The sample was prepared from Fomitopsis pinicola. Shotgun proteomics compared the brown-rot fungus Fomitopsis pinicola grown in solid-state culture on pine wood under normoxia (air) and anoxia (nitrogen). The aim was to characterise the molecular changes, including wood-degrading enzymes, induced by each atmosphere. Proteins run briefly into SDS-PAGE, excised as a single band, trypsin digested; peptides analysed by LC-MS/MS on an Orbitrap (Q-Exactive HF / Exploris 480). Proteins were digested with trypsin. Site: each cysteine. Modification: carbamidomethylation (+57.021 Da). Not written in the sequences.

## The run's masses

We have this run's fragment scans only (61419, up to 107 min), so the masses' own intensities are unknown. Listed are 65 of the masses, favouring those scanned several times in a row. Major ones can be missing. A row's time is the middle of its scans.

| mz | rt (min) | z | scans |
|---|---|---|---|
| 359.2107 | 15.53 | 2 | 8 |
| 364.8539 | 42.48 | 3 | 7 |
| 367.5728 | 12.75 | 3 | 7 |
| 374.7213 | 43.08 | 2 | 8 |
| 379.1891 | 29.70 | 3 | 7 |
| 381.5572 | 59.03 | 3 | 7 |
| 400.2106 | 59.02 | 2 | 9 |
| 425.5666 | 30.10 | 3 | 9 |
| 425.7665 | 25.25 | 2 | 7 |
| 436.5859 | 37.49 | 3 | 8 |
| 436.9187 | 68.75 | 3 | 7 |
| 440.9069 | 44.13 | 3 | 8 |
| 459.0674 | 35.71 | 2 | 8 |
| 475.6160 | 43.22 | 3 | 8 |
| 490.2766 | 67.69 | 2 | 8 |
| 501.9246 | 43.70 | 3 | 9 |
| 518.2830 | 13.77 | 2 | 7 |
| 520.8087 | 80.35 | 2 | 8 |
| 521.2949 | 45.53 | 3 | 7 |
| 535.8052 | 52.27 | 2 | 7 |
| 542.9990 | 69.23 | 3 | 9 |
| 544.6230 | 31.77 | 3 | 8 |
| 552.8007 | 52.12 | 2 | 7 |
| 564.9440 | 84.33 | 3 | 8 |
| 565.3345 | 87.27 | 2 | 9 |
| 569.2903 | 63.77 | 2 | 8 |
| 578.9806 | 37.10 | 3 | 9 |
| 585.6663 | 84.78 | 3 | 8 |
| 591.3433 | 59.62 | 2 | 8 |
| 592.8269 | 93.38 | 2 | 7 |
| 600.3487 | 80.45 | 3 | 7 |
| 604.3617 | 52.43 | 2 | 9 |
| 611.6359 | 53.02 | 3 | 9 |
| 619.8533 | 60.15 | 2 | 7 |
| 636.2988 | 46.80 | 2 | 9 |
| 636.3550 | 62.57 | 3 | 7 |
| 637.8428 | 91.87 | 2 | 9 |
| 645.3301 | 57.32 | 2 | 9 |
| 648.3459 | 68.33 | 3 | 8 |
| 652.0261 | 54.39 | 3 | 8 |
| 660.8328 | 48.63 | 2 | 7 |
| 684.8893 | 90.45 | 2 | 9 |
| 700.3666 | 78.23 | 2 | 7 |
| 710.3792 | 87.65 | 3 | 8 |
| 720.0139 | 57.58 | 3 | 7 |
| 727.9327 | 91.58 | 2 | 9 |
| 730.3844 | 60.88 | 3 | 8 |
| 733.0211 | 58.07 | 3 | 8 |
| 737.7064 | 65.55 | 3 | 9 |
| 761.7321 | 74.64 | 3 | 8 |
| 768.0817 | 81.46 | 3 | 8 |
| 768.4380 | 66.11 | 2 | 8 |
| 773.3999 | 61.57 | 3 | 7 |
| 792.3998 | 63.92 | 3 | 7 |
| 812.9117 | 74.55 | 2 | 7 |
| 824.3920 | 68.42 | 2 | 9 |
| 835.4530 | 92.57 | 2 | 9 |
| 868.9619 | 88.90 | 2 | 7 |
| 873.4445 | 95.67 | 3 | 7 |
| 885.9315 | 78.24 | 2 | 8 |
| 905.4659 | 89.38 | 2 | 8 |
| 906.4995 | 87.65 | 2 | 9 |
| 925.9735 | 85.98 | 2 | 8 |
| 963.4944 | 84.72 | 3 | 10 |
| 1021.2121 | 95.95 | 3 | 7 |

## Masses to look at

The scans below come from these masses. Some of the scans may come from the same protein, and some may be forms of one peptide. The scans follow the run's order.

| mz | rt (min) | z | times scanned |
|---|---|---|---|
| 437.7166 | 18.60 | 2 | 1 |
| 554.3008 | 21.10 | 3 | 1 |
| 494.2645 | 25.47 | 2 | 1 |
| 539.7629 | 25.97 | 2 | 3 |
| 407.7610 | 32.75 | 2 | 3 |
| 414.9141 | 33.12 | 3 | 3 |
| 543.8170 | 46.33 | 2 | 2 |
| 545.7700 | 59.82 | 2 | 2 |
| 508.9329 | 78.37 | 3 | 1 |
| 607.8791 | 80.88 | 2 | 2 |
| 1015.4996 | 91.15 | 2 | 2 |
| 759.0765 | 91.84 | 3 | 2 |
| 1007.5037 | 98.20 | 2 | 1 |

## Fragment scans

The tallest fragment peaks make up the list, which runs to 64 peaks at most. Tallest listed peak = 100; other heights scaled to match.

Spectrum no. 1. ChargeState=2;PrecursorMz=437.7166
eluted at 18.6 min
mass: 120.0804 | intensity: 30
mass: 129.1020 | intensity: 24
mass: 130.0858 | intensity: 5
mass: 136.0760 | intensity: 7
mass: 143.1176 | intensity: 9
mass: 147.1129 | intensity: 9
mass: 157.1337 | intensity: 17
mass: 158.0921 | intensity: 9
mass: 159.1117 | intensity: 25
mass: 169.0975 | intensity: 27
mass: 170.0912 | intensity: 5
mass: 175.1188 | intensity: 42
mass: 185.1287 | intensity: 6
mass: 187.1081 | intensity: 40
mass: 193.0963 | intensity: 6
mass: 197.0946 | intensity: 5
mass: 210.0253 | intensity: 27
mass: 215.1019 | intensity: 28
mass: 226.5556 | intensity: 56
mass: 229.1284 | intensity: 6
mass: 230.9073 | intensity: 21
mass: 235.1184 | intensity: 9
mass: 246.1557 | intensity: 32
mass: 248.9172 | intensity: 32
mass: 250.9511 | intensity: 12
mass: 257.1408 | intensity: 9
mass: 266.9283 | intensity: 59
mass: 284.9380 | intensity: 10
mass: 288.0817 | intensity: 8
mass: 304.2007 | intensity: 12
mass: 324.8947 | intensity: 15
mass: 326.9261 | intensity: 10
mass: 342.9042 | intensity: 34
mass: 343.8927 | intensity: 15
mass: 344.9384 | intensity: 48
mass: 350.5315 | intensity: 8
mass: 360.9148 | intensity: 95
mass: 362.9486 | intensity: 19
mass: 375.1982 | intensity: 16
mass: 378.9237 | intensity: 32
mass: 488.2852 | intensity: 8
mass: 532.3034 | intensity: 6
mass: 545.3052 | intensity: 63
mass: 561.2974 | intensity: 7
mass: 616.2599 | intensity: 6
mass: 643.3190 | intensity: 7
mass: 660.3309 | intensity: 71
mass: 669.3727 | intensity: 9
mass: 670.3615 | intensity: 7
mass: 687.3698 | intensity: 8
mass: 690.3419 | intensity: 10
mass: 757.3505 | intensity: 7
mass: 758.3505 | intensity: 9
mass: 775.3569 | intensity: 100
Likeliest peptide: VDDGLEAR
Reliability: very high, 99%
Competing matches: none
Protein: TATA-binding protein interacting (TIP20) domain-containing protein (FOMPIDRAFT_1061571, S8FI96, Fomitopsis schrenkii)
Assigned peaks: [(158.09, "y1-NH3"), (175.12, "y1"), (187.11, "a2"), (197.09, "b2-H2O"), (215.10, "b2"), (229.13, "y2-NH3"), (246.16, "y2"), (288.08, "int(DDG)"), (375.20, "y3"), (488.29, "y4"), (545.31, "y5"), (660.33, "y6"), (757.35, "y7-H2O"), (775.36, "y7")]

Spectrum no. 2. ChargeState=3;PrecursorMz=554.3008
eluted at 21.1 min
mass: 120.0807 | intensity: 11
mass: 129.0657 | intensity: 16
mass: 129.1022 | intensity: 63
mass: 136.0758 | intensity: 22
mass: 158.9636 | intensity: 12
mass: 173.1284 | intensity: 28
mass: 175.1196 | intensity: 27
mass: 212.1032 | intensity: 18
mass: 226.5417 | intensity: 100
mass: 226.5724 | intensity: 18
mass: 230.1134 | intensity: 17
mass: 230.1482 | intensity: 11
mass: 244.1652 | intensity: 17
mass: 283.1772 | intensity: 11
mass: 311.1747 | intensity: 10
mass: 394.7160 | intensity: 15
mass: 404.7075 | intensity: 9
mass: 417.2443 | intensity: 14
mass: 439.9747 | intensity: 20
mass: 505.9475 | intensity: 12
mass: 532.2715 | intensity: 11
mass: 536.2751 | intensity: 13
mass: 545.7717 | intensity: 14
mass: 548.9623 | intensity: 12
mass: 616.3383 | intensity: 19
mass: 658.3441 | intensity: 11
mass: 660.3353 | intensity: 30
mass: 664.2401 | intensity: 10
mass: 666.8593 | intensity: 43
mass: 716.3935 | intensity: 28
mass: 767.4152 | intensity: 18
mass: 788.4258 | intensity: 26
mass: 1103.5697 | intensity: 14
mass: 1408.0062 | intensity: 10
Likeliest peptide: GATVTKDTVKQDLER
Reliability: very high, 99%
Competing matches: none
Protein: TATA-binding protein interacting (TIP20) domain-containing protein (FOMPIDRAFT_1061571, S8FI96, Fomitopsis schrenkii)
Assigned peaks: [(129.07, "b2"), (175.12, "y1"), (212.10, "b3-H2O"), (230.11, "b3"), (230.15, "int(TK)"), (311.17, "b4-H2O"), (394.72, "y6++"), (417.24, "y3"), (532.27, "y4"), (616.34, "y10++"), (658.34, "y11-NH3++"), (660.34, "y5"), (666.86, "y11++"), (716.39, "y12++"), (788.43, "y6"), (1103.57, "y9")]

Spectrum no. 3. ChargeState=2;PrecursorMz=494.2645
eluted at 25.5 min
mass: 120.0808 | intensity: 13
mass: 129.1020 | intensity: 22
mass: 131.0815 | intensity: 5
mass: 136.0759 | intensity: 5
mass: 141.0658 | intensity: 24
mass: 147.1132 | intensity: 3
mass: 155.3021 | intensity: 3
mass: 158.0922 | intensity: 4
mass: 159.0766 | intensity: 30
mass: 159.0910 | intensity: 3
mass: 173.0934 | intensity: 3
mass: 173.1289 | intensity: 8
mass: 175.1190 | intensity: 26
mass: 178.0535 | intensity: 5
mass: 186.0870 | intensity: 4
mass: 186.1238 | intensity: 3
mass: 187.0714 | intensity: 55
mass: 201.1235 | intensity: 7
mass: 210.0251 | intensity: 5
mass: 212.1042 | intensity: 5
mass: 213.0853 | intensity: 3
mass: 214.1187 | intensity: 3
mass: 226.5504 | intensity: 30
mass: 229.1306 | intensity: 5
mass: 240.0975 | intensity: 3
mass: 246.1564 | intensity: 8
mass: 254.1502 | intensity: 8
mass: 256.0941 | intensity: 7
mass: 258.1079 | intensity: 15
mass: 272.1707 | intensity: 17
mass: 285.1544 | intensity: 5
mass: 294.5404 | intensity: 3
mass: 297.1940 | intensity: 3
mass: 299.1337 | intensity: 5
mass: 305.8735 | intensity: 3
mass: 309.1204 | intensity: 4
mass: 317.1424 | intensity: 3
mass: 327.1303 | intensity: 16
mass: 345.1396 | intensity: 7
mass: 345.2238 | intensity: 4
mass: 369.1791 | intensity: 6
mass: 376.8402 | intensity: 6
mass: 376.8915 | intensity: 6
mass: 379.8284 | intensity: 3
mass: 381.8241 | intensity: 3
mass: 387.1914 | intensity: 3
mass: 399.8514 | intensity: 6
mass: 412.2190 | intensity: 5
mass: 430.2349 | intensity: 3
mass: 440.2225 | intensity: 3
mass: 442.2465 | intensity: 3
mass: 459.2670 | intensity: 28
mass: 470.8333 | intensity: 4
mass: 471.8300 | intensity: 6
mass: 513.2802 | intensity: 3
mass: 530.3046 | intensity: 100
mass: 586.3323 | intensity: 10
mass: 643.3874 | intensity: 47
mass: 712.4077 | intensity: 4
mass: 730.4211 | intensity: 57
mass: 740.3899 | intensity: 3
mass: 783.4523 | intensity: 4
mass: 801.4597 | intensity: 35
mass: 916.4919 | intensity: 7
Likeliest peptide: ADASLANVAR
Reliability: very high, 99%
Competing matches: none
Protein: TATA-binding protein interacting (TIP20) domain-containing protein (FOMPIDRAFT_1061571, S8FI96, Fomitopsis schrenkii)
Assigned peaks: [(158.09, "y1-NH3"), (159.08, "a2"), (173.13, "int(SL-CO)"), (175.12, "y1"), (186.09, "int(AN)"), (186.12, "int(NV-CO)"), (187.07, "b2"), (201.12, "int(SL)"), (214.12, "int(NV)"), (229.13, "y2-NH3"), (240.10, "b3-H2O"), (246.16, "y2"), (258.11, "b3"), (285.15, "int(ANV)"), (327.13, "b4-H2O"), (345.14, "b4"), (345.22, "y3"), (442.25, "y4-NH3"), (459.27, "y4"), (513.28, "y5-NH3"), (530.30, "y5"), (643.39, "y6"), (712.41, "y7-H2O"), (730.42, "y7"), (783.45, "y8-H2O"), (801.46, "y8"), (916.49, "y9")]

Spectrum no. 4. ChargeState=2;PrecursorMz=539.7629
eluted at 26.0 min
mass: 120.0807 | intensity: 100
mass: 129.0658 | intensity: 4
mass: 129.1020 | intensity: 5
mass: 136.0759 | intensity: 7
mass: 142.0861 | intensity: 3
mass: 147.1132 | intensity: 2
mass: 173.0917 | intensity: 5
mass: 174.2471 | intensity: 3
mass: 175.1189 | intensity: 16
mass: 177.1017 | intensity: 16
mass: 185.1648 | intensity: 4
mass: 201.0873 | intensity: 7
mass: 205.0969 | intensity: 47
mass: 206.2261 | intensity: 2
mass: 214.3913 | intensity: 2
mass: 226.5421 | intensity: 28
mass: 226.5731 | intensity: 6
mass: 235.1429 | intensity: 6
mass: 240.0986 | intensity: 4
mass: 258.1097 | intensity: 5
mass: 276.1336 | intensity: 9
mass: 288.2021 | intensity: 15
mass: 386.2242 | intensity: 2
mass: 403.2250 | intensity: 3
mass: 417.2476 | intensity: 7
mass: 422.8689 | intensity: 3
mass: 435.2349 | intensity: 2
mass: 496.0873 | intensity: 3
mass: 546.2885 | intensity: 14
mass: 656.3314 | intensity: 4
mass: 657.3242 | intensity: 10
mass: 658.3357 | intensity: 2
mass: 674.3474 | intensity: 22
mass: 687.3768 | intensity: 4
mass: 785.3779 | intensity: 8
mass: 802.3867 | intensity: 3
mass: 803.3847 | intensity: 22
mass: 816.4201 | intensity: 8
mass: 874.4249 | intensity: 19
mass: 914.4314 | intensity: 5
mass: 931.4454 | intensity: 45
Likeliest peptide: FGAEQEEIR
Reliability: very high, 99%
Competing matches: none
Protein: TATA-binding protein interacting (TIP20) domain-containing protein (FOMPIDRAFT_1061571, S8FI96, Fomitopsis schrenkii)
Assigned peaks: [(120.08, "imm F"), (129.07, "int(GA)"), (173.09, "int(AE-CO)"), (175.12, "y1"), (177.10, "a2"), (201.09, "int(AE)"), (205.10, "b2"), (240.10, "int(EQ-H2O)"), (258.11, "int(EQ)"), (276.13, "b3"), (288.20, "y2"), (417.25, "y3"), (546.29, "y4"), (656.33, "y5-H2O"), (657.32, "y5-NH3"), (674.35, "y5"), (785.38, "y6-H2O"), (803.38, "y6"), (874.42, "y7"), (931.45, "y8")]

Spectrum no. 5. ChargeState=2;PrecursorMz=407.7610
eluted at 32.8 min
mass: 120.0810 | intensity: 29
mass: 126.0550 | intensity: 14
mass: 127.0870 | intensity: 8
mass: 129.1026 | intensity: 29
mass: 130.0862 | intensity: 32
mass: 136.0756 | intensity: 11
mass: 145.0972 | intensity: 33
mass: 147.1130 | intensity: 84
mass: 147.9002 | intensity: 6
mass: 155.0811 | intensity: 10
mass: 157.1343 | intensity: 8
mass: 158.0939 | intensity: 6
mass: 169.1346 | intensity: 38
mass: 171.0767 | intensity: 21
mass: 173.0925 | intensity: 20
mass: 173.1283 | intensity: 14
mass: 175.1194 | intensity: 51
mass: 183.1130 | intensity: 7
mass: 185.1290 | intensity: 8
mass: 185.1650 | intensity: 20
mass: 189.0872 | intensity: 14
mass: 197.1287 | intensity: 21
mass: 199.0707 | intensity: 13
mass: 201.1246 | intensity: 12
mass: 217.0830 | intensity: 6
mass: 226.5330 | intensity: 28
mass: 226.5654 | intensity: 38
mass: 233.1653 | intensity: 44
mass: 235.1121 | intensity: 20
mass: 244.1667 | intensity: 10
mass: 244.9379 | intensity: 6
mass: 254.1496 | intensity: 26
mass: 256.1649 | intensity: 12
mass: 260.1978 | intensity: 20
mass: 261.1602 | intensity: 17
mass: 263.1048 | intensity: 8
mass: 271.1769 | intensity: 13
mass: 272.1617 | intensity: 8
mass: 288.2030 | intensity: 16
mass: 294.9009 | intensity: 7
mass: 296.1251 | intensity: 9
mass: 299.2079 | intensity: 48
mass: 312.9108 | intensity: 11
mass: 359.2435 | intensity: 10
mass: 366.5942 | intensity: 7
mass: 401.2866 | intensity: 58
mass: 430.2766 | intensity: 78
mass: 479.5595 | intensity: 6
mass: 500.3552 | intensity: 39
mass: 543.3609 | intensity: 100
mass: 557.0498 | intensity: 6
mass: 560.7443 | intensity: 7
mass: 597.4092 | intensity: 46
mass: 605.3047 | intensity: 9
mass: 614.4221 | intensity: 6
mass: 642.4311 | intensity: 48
Likeliest peptide: ATVIAAIR
Reliability: very high, 99%
Competing matches: none
Protein: TATA-binding protein interacting (TIP20) domain-containing protein (FOMPIDRAFT_1061571, S8FI96, Fomitopsis schrenkii)
Assigned peaks: [(145.10, "a2"), (155.08, "b2-H2O"), (158.09, "y1-NH3"), (173.09, "b2"), (175.12, "y1"), (244.17, "a3"), (254.15, "b3-H2O"), (256.16, "int(IAA)"), (271.18, "y2-NH3"), (272.16, "b3"), (288.20, "y2"), (359.24, "y3"), (430.28, "y4"), (543.36, "y5"), (642.43, "y6")]

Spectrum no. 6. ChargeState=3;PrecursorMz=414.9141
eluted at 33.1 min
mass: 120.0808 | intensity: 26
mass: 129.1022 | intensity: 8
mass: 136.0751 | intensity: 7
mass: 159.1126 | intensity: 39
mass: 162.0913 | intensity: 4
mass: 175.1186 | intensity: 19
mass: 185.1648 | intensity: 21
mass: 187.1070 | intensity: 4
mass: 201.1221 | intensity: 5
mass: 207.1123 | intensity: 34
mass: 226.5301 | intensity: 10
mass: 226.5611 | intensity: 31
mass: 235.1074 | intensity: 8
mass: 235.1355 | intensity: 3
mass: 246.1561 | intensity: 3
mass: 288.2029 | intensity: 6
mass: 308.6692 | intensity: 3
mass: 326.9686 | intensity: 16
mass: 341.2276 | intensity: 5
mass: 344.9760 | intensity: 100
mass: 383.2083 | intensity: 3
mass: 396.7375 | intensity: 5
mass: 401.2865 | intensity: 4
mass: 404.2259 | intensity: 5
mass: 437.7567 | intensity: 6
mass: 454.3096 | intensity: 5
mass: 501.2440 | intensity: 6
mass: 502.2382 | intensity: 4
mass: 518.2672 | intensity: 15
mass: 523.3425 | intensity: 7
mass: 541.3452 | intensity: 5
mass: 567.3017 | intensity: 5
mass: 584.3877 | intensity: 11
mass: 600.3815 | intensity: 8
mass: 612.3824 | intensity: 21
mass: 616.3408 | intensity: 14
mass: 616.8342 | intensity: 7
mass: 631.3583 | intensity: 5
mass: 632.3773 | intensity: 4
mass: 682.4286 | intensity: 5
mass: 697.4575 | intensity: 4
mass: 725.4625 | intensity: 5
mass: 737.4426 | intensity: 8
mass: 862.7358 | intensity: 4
Likeliest peptide: RLALSALNSAAR
Reliability: very high, 99%
Competing matches: none
Protein: TATA-binding protein interacting (TIP20) domain-containing protein (FOMPIDRAFT_1061571, S8FI96, Fomitopsis schrenkii)
Assigned peaks: [(175.12, "y1"), (246.16, "y2"), (341.23, "b3"), (404.23, "y4"), (454.31, "b4"), (501.24, "y5-NH3"), (518.27, "y5"), (523.34, "b5-H2O"), (541.35, "b5"), (584.39, "a6"), (612.38, "b6"), (631.36, "y6"), (725.46, "b7")]

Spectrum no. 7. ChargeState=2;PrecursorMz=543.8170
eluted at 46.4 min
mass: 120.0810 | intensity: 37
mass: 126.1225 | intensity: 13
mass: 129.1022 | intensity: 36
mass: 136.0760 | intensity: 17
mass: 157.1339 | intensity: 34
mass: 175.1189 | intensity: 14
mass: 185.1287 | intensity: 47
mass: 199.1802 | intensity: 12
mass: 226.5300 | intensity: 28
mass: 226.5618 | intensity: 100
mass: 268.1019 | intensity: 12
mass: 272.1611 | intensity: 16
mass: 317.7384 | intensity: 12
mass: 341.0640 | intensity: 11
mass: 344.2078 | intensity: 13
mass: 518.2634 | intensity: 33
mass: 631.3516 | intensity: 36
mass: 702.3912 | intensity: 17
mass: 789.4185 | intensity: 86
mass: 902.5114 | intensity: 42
Against scan 6, the neutral mass is about 156.10 Da lighter. Shared peaks include that scan's y1, y5 and y6. Shifted by that mass: that scan's b3 to 185.13 (b2 here).
Likeliest peptide: LALSALNSAAR
Reliability: very high, 99%
Competing matches: none
Protein: TATA-binding protein interacting (TIP20) domain-containing protein (FOMPIDRAFT_1061571, S8FI96, Fomitopsis schrenkii)
Assigned peaks: [(157.13, "a2"), (175.12, "y1"), (185.13, "b2"), (272.16, "int(ALS)"), (518.26, "y5"), (631.35, "y6"), (702.39, "y7"), (789.42, "y8"), (902.51, "y9")]

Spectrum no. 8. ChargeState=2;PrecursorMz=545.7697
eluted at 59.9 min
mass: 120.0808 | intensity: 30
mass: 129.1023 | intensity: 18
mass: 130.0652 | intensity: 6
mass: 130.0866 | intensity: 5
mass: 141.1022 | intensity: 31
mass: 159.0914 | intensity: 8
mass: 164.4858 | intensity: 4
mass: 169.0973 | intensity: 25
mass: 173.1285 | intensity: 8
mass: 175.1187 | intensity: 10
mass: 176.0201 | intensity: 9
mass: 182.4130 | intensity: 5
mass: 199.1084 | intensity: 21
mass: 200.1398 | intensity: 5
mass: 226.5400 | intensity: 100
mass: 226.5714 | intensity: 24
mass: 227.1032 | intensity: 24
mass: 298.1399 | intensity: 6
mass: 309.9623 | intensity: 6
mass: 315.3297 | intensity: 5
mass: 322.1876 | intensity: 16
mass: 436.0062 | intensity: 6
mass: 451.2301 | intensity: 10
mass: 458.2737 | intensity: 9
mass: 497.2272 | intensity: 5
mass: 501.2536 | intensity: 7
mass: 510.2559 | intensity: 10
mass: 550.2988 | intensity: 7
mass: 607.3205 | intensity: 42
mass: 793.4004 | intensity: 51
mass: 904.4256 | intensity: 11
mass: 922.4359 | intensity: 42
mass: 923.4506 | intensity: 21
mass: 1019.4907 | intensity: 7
Likeliest peptide: APEWGVEFR
Reliability: very high, 99%
Competing matches: none
Protein: TATA-binding protein interacting (TIP20) domain-containing protein (FOMPIDRAFT_1061571, S8FI96, Fomitopsis schrenkii)
Assigned peaks: [(120.08, "imm F"), (141.10, "a2"), (159.09, "imm W"), (169.10, "b2"), (175.12, "y1"), (199.11, "int(PE-CO)"), (227.10, "int(PE)"), (298.14, "b3"), (322.19, "y2"), (451.23, "y3"), (510.26, "y8++"), (550.30, "y4"), (607.32, "y5"), (793.40, "y6"), (904.43, "y7-H2O"), (922.44, "y7"), (1019.49, "y8")]

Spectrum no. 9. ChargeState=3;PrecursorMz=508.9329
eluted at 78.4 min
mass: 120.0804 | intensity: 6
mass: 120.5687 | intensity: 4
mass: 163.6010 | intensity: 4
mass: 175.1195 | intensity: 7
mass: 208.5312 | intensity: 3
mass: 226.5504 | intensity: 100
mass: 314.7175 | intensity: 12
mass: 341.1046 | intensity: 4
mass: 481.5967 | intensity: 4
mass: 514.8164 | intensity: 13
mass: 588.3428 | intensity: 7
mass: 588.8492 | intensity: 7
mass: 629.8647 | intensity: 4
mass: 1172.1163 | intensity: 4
Likeliest peptide: SDM[Oxidation]FTALDALLRR
Reliability: high, 90%
Competing matches: none
Protein: TATA-binding protein interacting (TIP20) domain-containing protein (FOMPIDRAFT_1061571, S8FI96, Fomitopsis schrenkii)
Assigned peaks: [(120.08, "imm F"), (175.12, "y1"), (314.72, "y5++"), (514.82, "y9++"), (588.34, "y10++"), (588.85, "y10++ isotope")]

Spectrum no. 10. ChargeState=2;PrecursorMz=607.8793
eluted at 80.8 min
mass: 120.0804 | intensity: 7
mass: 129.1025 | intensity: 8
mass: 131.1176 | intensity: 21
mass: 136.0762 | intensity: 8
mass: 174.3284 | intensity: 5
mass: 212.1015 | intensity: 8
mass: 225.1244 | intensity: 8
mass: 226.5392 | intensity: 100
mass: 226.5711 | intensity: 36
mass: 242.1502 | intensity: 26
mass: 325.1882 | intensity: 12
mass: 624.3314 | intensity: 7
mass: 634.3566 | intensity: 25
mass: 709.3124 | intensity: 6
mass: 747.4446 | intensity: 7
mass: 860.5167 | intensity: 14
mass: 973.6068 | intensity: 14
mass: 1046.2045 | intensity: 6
Likeliest peptide: LQIILPNLYK
Reliability: high, 90%
Competing matches: none
Protein: TATA-binding protein interacting (TIP20) domain-containing protein (FOMPIDRAFT_1061571, S8FI96, Fomitopsis schrenkii)
Assigned peaks: [(129.10, "y1-H2O"), (136.08, "imm Y"), (225.12, "b2-NH3"), (242.15, "b2"), (325.19, "int(LPN)"), (634.36, "y5"), (747.44, "y6"), (860.52, "y7"), (973.61, "y8")]

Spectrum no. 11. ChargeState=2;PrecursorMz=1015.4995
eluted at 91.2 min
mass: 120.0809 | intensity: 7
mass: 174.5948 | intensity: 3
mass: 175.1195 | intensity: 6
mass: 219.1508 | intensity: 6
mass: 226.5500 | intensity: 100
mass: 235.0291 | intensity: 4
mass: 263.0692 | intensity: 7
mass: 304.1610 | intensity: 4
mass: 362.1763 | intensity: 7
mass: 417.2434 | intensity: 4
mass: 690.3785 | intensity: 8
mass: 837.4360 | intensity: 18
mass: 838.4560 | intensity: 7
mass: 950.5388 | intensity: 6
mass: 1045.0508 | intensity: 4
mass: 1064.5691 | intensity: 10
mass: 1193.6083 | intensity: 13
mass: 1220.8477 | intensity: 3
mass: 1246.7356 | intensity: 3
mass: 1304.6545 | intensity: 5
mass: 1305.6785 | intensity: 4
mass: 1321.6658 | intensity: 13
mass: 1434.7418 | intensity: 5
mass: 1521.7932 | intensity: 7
Likeliest peptide: FVDM[Oxidation]SLQENIFSSVIER
Reliability: very high, 99%
Competing matches: none
Protein: TATA-binding protein interacting (TIP20) domain-containing protein (FOMPIDRAFT_1061571, S8FI96, Fomitopsis schrenkii)
Assigned peaks: [(120.08, "imm F"), (175.12, "y1"), (219.15, "a2"), (263.07, "int(DM[Oxidation])"), (304.16, "y2"), (362.18, "b3"), (417.24, "y3"), (690.38, "y6"), (837.44, "y7"), (950.54, "y8"), (1064.57, "y9"), (1193.61, "y10"), (1304.65, "y11-NH3"), (1321.67, "y11"), (1434.74, "y12"), (1521.79, "y13")]

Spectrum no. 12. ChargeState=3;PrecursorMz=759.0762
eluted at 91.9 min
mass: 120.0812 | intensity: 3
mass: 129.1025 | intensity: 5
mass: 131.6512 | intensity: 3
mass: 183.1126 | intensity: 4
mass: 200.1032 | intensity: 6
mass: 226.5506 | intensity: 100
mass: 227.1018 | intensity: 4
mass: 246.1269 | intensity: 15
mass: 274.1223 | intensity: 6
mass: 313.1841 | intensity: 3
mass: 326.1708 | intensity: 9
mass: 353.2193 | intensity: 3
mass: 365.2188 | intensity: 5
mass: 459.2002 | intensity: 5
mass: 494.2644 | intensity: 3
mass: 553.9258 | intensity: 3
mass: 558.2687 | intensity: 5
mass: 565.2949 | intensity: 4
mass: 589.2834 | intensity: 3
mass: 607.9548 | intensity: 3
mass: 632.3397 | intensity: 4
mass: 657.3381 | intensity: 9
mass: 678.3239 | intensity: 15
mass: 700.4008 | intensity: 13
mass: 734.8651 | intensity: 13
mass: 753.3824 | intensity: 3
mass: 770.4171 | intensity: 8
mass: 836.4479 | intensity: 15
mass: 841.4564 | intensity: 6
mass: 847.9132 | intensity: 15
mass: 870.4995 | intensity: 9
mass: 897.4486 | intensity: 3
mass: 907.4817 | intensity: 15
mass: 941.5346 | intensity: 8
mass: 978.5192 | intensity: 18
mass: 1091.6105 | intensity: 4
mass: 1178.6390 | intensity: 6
Likeliest peptide: CIGQVVIAQQSIAAGTIAEFAK
Reliability: very high, 99%
Competing matches: none
Protein: TATA-binding protein interacting (TIP20) domain-containing protein (FOMPIDRAFT_1061571, S8FI96, Fomitopsis schrenkii)
Assigned peaks: [(120.08, "imm F"), (129.10, "y1-H2O"), (183.11, "y3++"), (200.10, "int(AAG)"), (246.13, "a2"), (274.12, "b2"), (313.18, "int(IAQ)"), (365.22, "y3"), (459.20, "b4"), (494.26, "y4"), (558.27, "b5"), (565.29, "y5"), (657.34, "b6"), (753.38, "b7-NH3"), (770.42, "b7"), (836.45, "y8"), (841.46, "b8"), (907.48, "y9"), (978.52, "y10"), (1091.61, "y11"), (1178.64, "y12")]

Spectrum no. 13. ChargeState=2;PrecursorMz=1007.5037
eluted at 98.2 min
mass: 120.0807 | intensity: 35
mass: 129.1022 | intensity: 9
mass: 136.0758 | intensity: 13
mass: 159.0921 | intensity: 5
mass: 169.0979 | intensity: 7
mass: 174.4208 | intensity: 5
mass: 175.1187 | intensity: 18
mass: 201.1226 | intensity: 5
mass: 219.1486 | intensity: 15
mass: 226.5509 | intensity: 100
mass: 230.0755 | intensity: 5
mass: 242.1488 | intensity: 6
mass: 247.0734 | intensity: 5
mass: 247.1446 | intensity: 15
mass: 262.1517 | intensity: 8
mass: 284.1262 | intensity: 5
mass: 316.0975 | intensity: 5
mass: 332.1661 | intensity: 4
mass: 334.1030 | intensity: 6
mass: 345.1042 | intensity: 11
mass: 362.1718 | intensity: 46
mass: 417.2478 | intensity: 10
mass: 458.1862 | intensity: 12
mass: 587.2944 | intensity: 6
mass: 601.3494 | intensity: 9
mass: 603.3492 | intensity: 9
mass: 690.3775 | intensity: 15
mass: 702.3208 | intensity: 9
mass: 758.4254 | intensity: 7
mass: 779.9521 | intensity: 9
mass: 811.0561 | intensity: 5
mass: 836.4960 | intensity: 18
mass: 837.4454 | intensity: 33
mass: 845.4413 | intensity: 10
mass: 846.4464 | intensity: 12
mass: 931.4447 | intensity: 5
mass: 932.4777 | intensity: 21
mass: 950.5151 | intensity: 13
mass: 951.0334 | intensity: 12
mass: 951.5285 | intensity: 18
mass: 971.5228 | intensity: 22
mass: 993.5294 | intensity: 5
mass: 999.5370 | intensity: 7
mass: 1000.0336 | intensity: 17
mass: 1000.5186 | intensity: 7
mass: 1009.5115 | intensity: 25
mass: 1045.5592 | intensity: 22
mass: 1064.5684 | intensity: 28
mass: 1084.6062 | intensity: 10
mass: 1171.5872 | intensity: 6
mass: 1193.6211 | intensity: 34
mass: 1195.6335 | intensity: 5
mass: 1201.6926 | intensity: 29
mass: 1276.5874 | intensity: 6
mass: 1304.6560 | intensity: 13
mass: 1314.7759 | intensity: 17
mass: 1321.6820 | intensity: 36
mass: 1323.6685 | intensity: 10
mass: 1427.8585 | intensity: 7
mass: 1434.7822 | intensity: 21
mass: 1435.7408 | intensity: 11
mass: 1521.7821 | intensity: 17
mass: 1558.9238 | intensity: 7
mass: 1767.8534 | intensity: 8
Relative to scan 11, this peptide measures about 15.99 Da lighter. The peaks in common include that scan's y1, y3, y6, y7, y9, y10, y11 and y13.
Likeliest peptide: FVDMSLQENIFSSVIER
Reliability: very high, 99%
Competing matches: none
Protein: TATA-binding protein interacting (TIP20) domain-containing protein (FOMPIDRAFT_1061571, S8FI96, Fomitopsis schrenkii)
Assigned peaks: [(120.08, "imm F"), (175.12, "y1"), (219.15, "a2"), (247.14, "b2"), (332.17, "int(MSL)"), (362.17, "b3"), (417.25, "y3"), (603.35, "y5"), (690.38, "y6"), (837.45, "y7"), (950.52, "y8"), (1064.57, "y9"), (1193.62, "y10"), (1304.66, "y11-NH3"), (1321.68, "y11"), (1434.78, "y12"), (1521.78, "y13"), (1767.85, "y15")]

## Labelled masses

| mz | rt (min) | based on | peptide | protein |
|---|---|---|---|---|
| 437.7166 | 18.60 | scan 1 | VDDGLEAR | TATA-binding protein interacting (TIP20) domain-containing protein (S8FI96) |
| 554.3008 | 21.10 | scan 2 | GATVTKDTVKQDLER | TATA-binding protein interacting (TIP20) domain-containing protein (S8FI96) |
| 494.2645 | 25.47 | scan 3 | ADASLANVAR | TATA-binding protein interacting (TIP20) domain-containing protein (S8FI96) |
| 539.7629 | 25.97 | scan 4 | FGAEQEEIR | TATA-binding protein interacting (TIP20) domain-containing protein (S8FI96) |
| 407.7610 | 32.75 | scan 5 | ATVIAAIR | TATA-binding protein interacting (TIP20) domain-containing protein (S8FI96) |
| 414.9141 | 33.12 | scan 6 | RLALSALNSAAR | TATA-binding protein interacting (TIP20) domain-containing protein (S8FI96) |
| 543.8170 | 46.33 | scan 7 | LALSALNSAAR | TATA-binding protein interacting (TIP20) domain-containing protein (S8FI96) |
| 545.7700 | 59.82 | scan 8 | APEWGVEFR | TATA-binding protein interacting (TIP20) domain-containing protein (S8FI96) |
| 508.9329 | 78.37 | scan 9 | SDM[Oxidation]FTALDALLRR | TATA-binding protein interacting (TIP20) domain-containing protein (S8FI96) |
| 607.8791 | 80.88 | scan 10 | LQIILPNLYK | TATA-binding protein interacting (TIP20) domain-containing protein (S8FI96) |
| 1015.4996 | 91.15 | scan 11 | FVDM[Oxidation]SLQENIFSSVIER | TATA-binding protein interacting (TIP20) domain-containing protein (S8FI96) |
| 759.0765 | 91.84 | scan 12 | CIGQVVIAQQSIAAGTIAEFAK | TATA-binding protein interacting (TIP20) domain-containing protein (S8FI96) |
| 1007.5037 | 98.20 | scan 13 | FVDMSLQENIFSSVIER | TATA-binding protein interacting (TIP20) domain-containing protein (S8FI96) |

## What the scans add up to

- Scans 1, 2, 3, 4, 5, 6, 7, 8, 9, 10, 11, 12 and 13: 12 peptides of TATA-binding protein interacting (TIP20) domain-containing protein (FOMPIDRAFT_1061571, S8FI96, Fomitopsis schrenkii). These scans cover residues 673-685, 792-823, 849-874, 984-991, 1025-1036, 1046-1055, 1076-1083, 1157-1171 and 1208-1216 of its 1221 residues.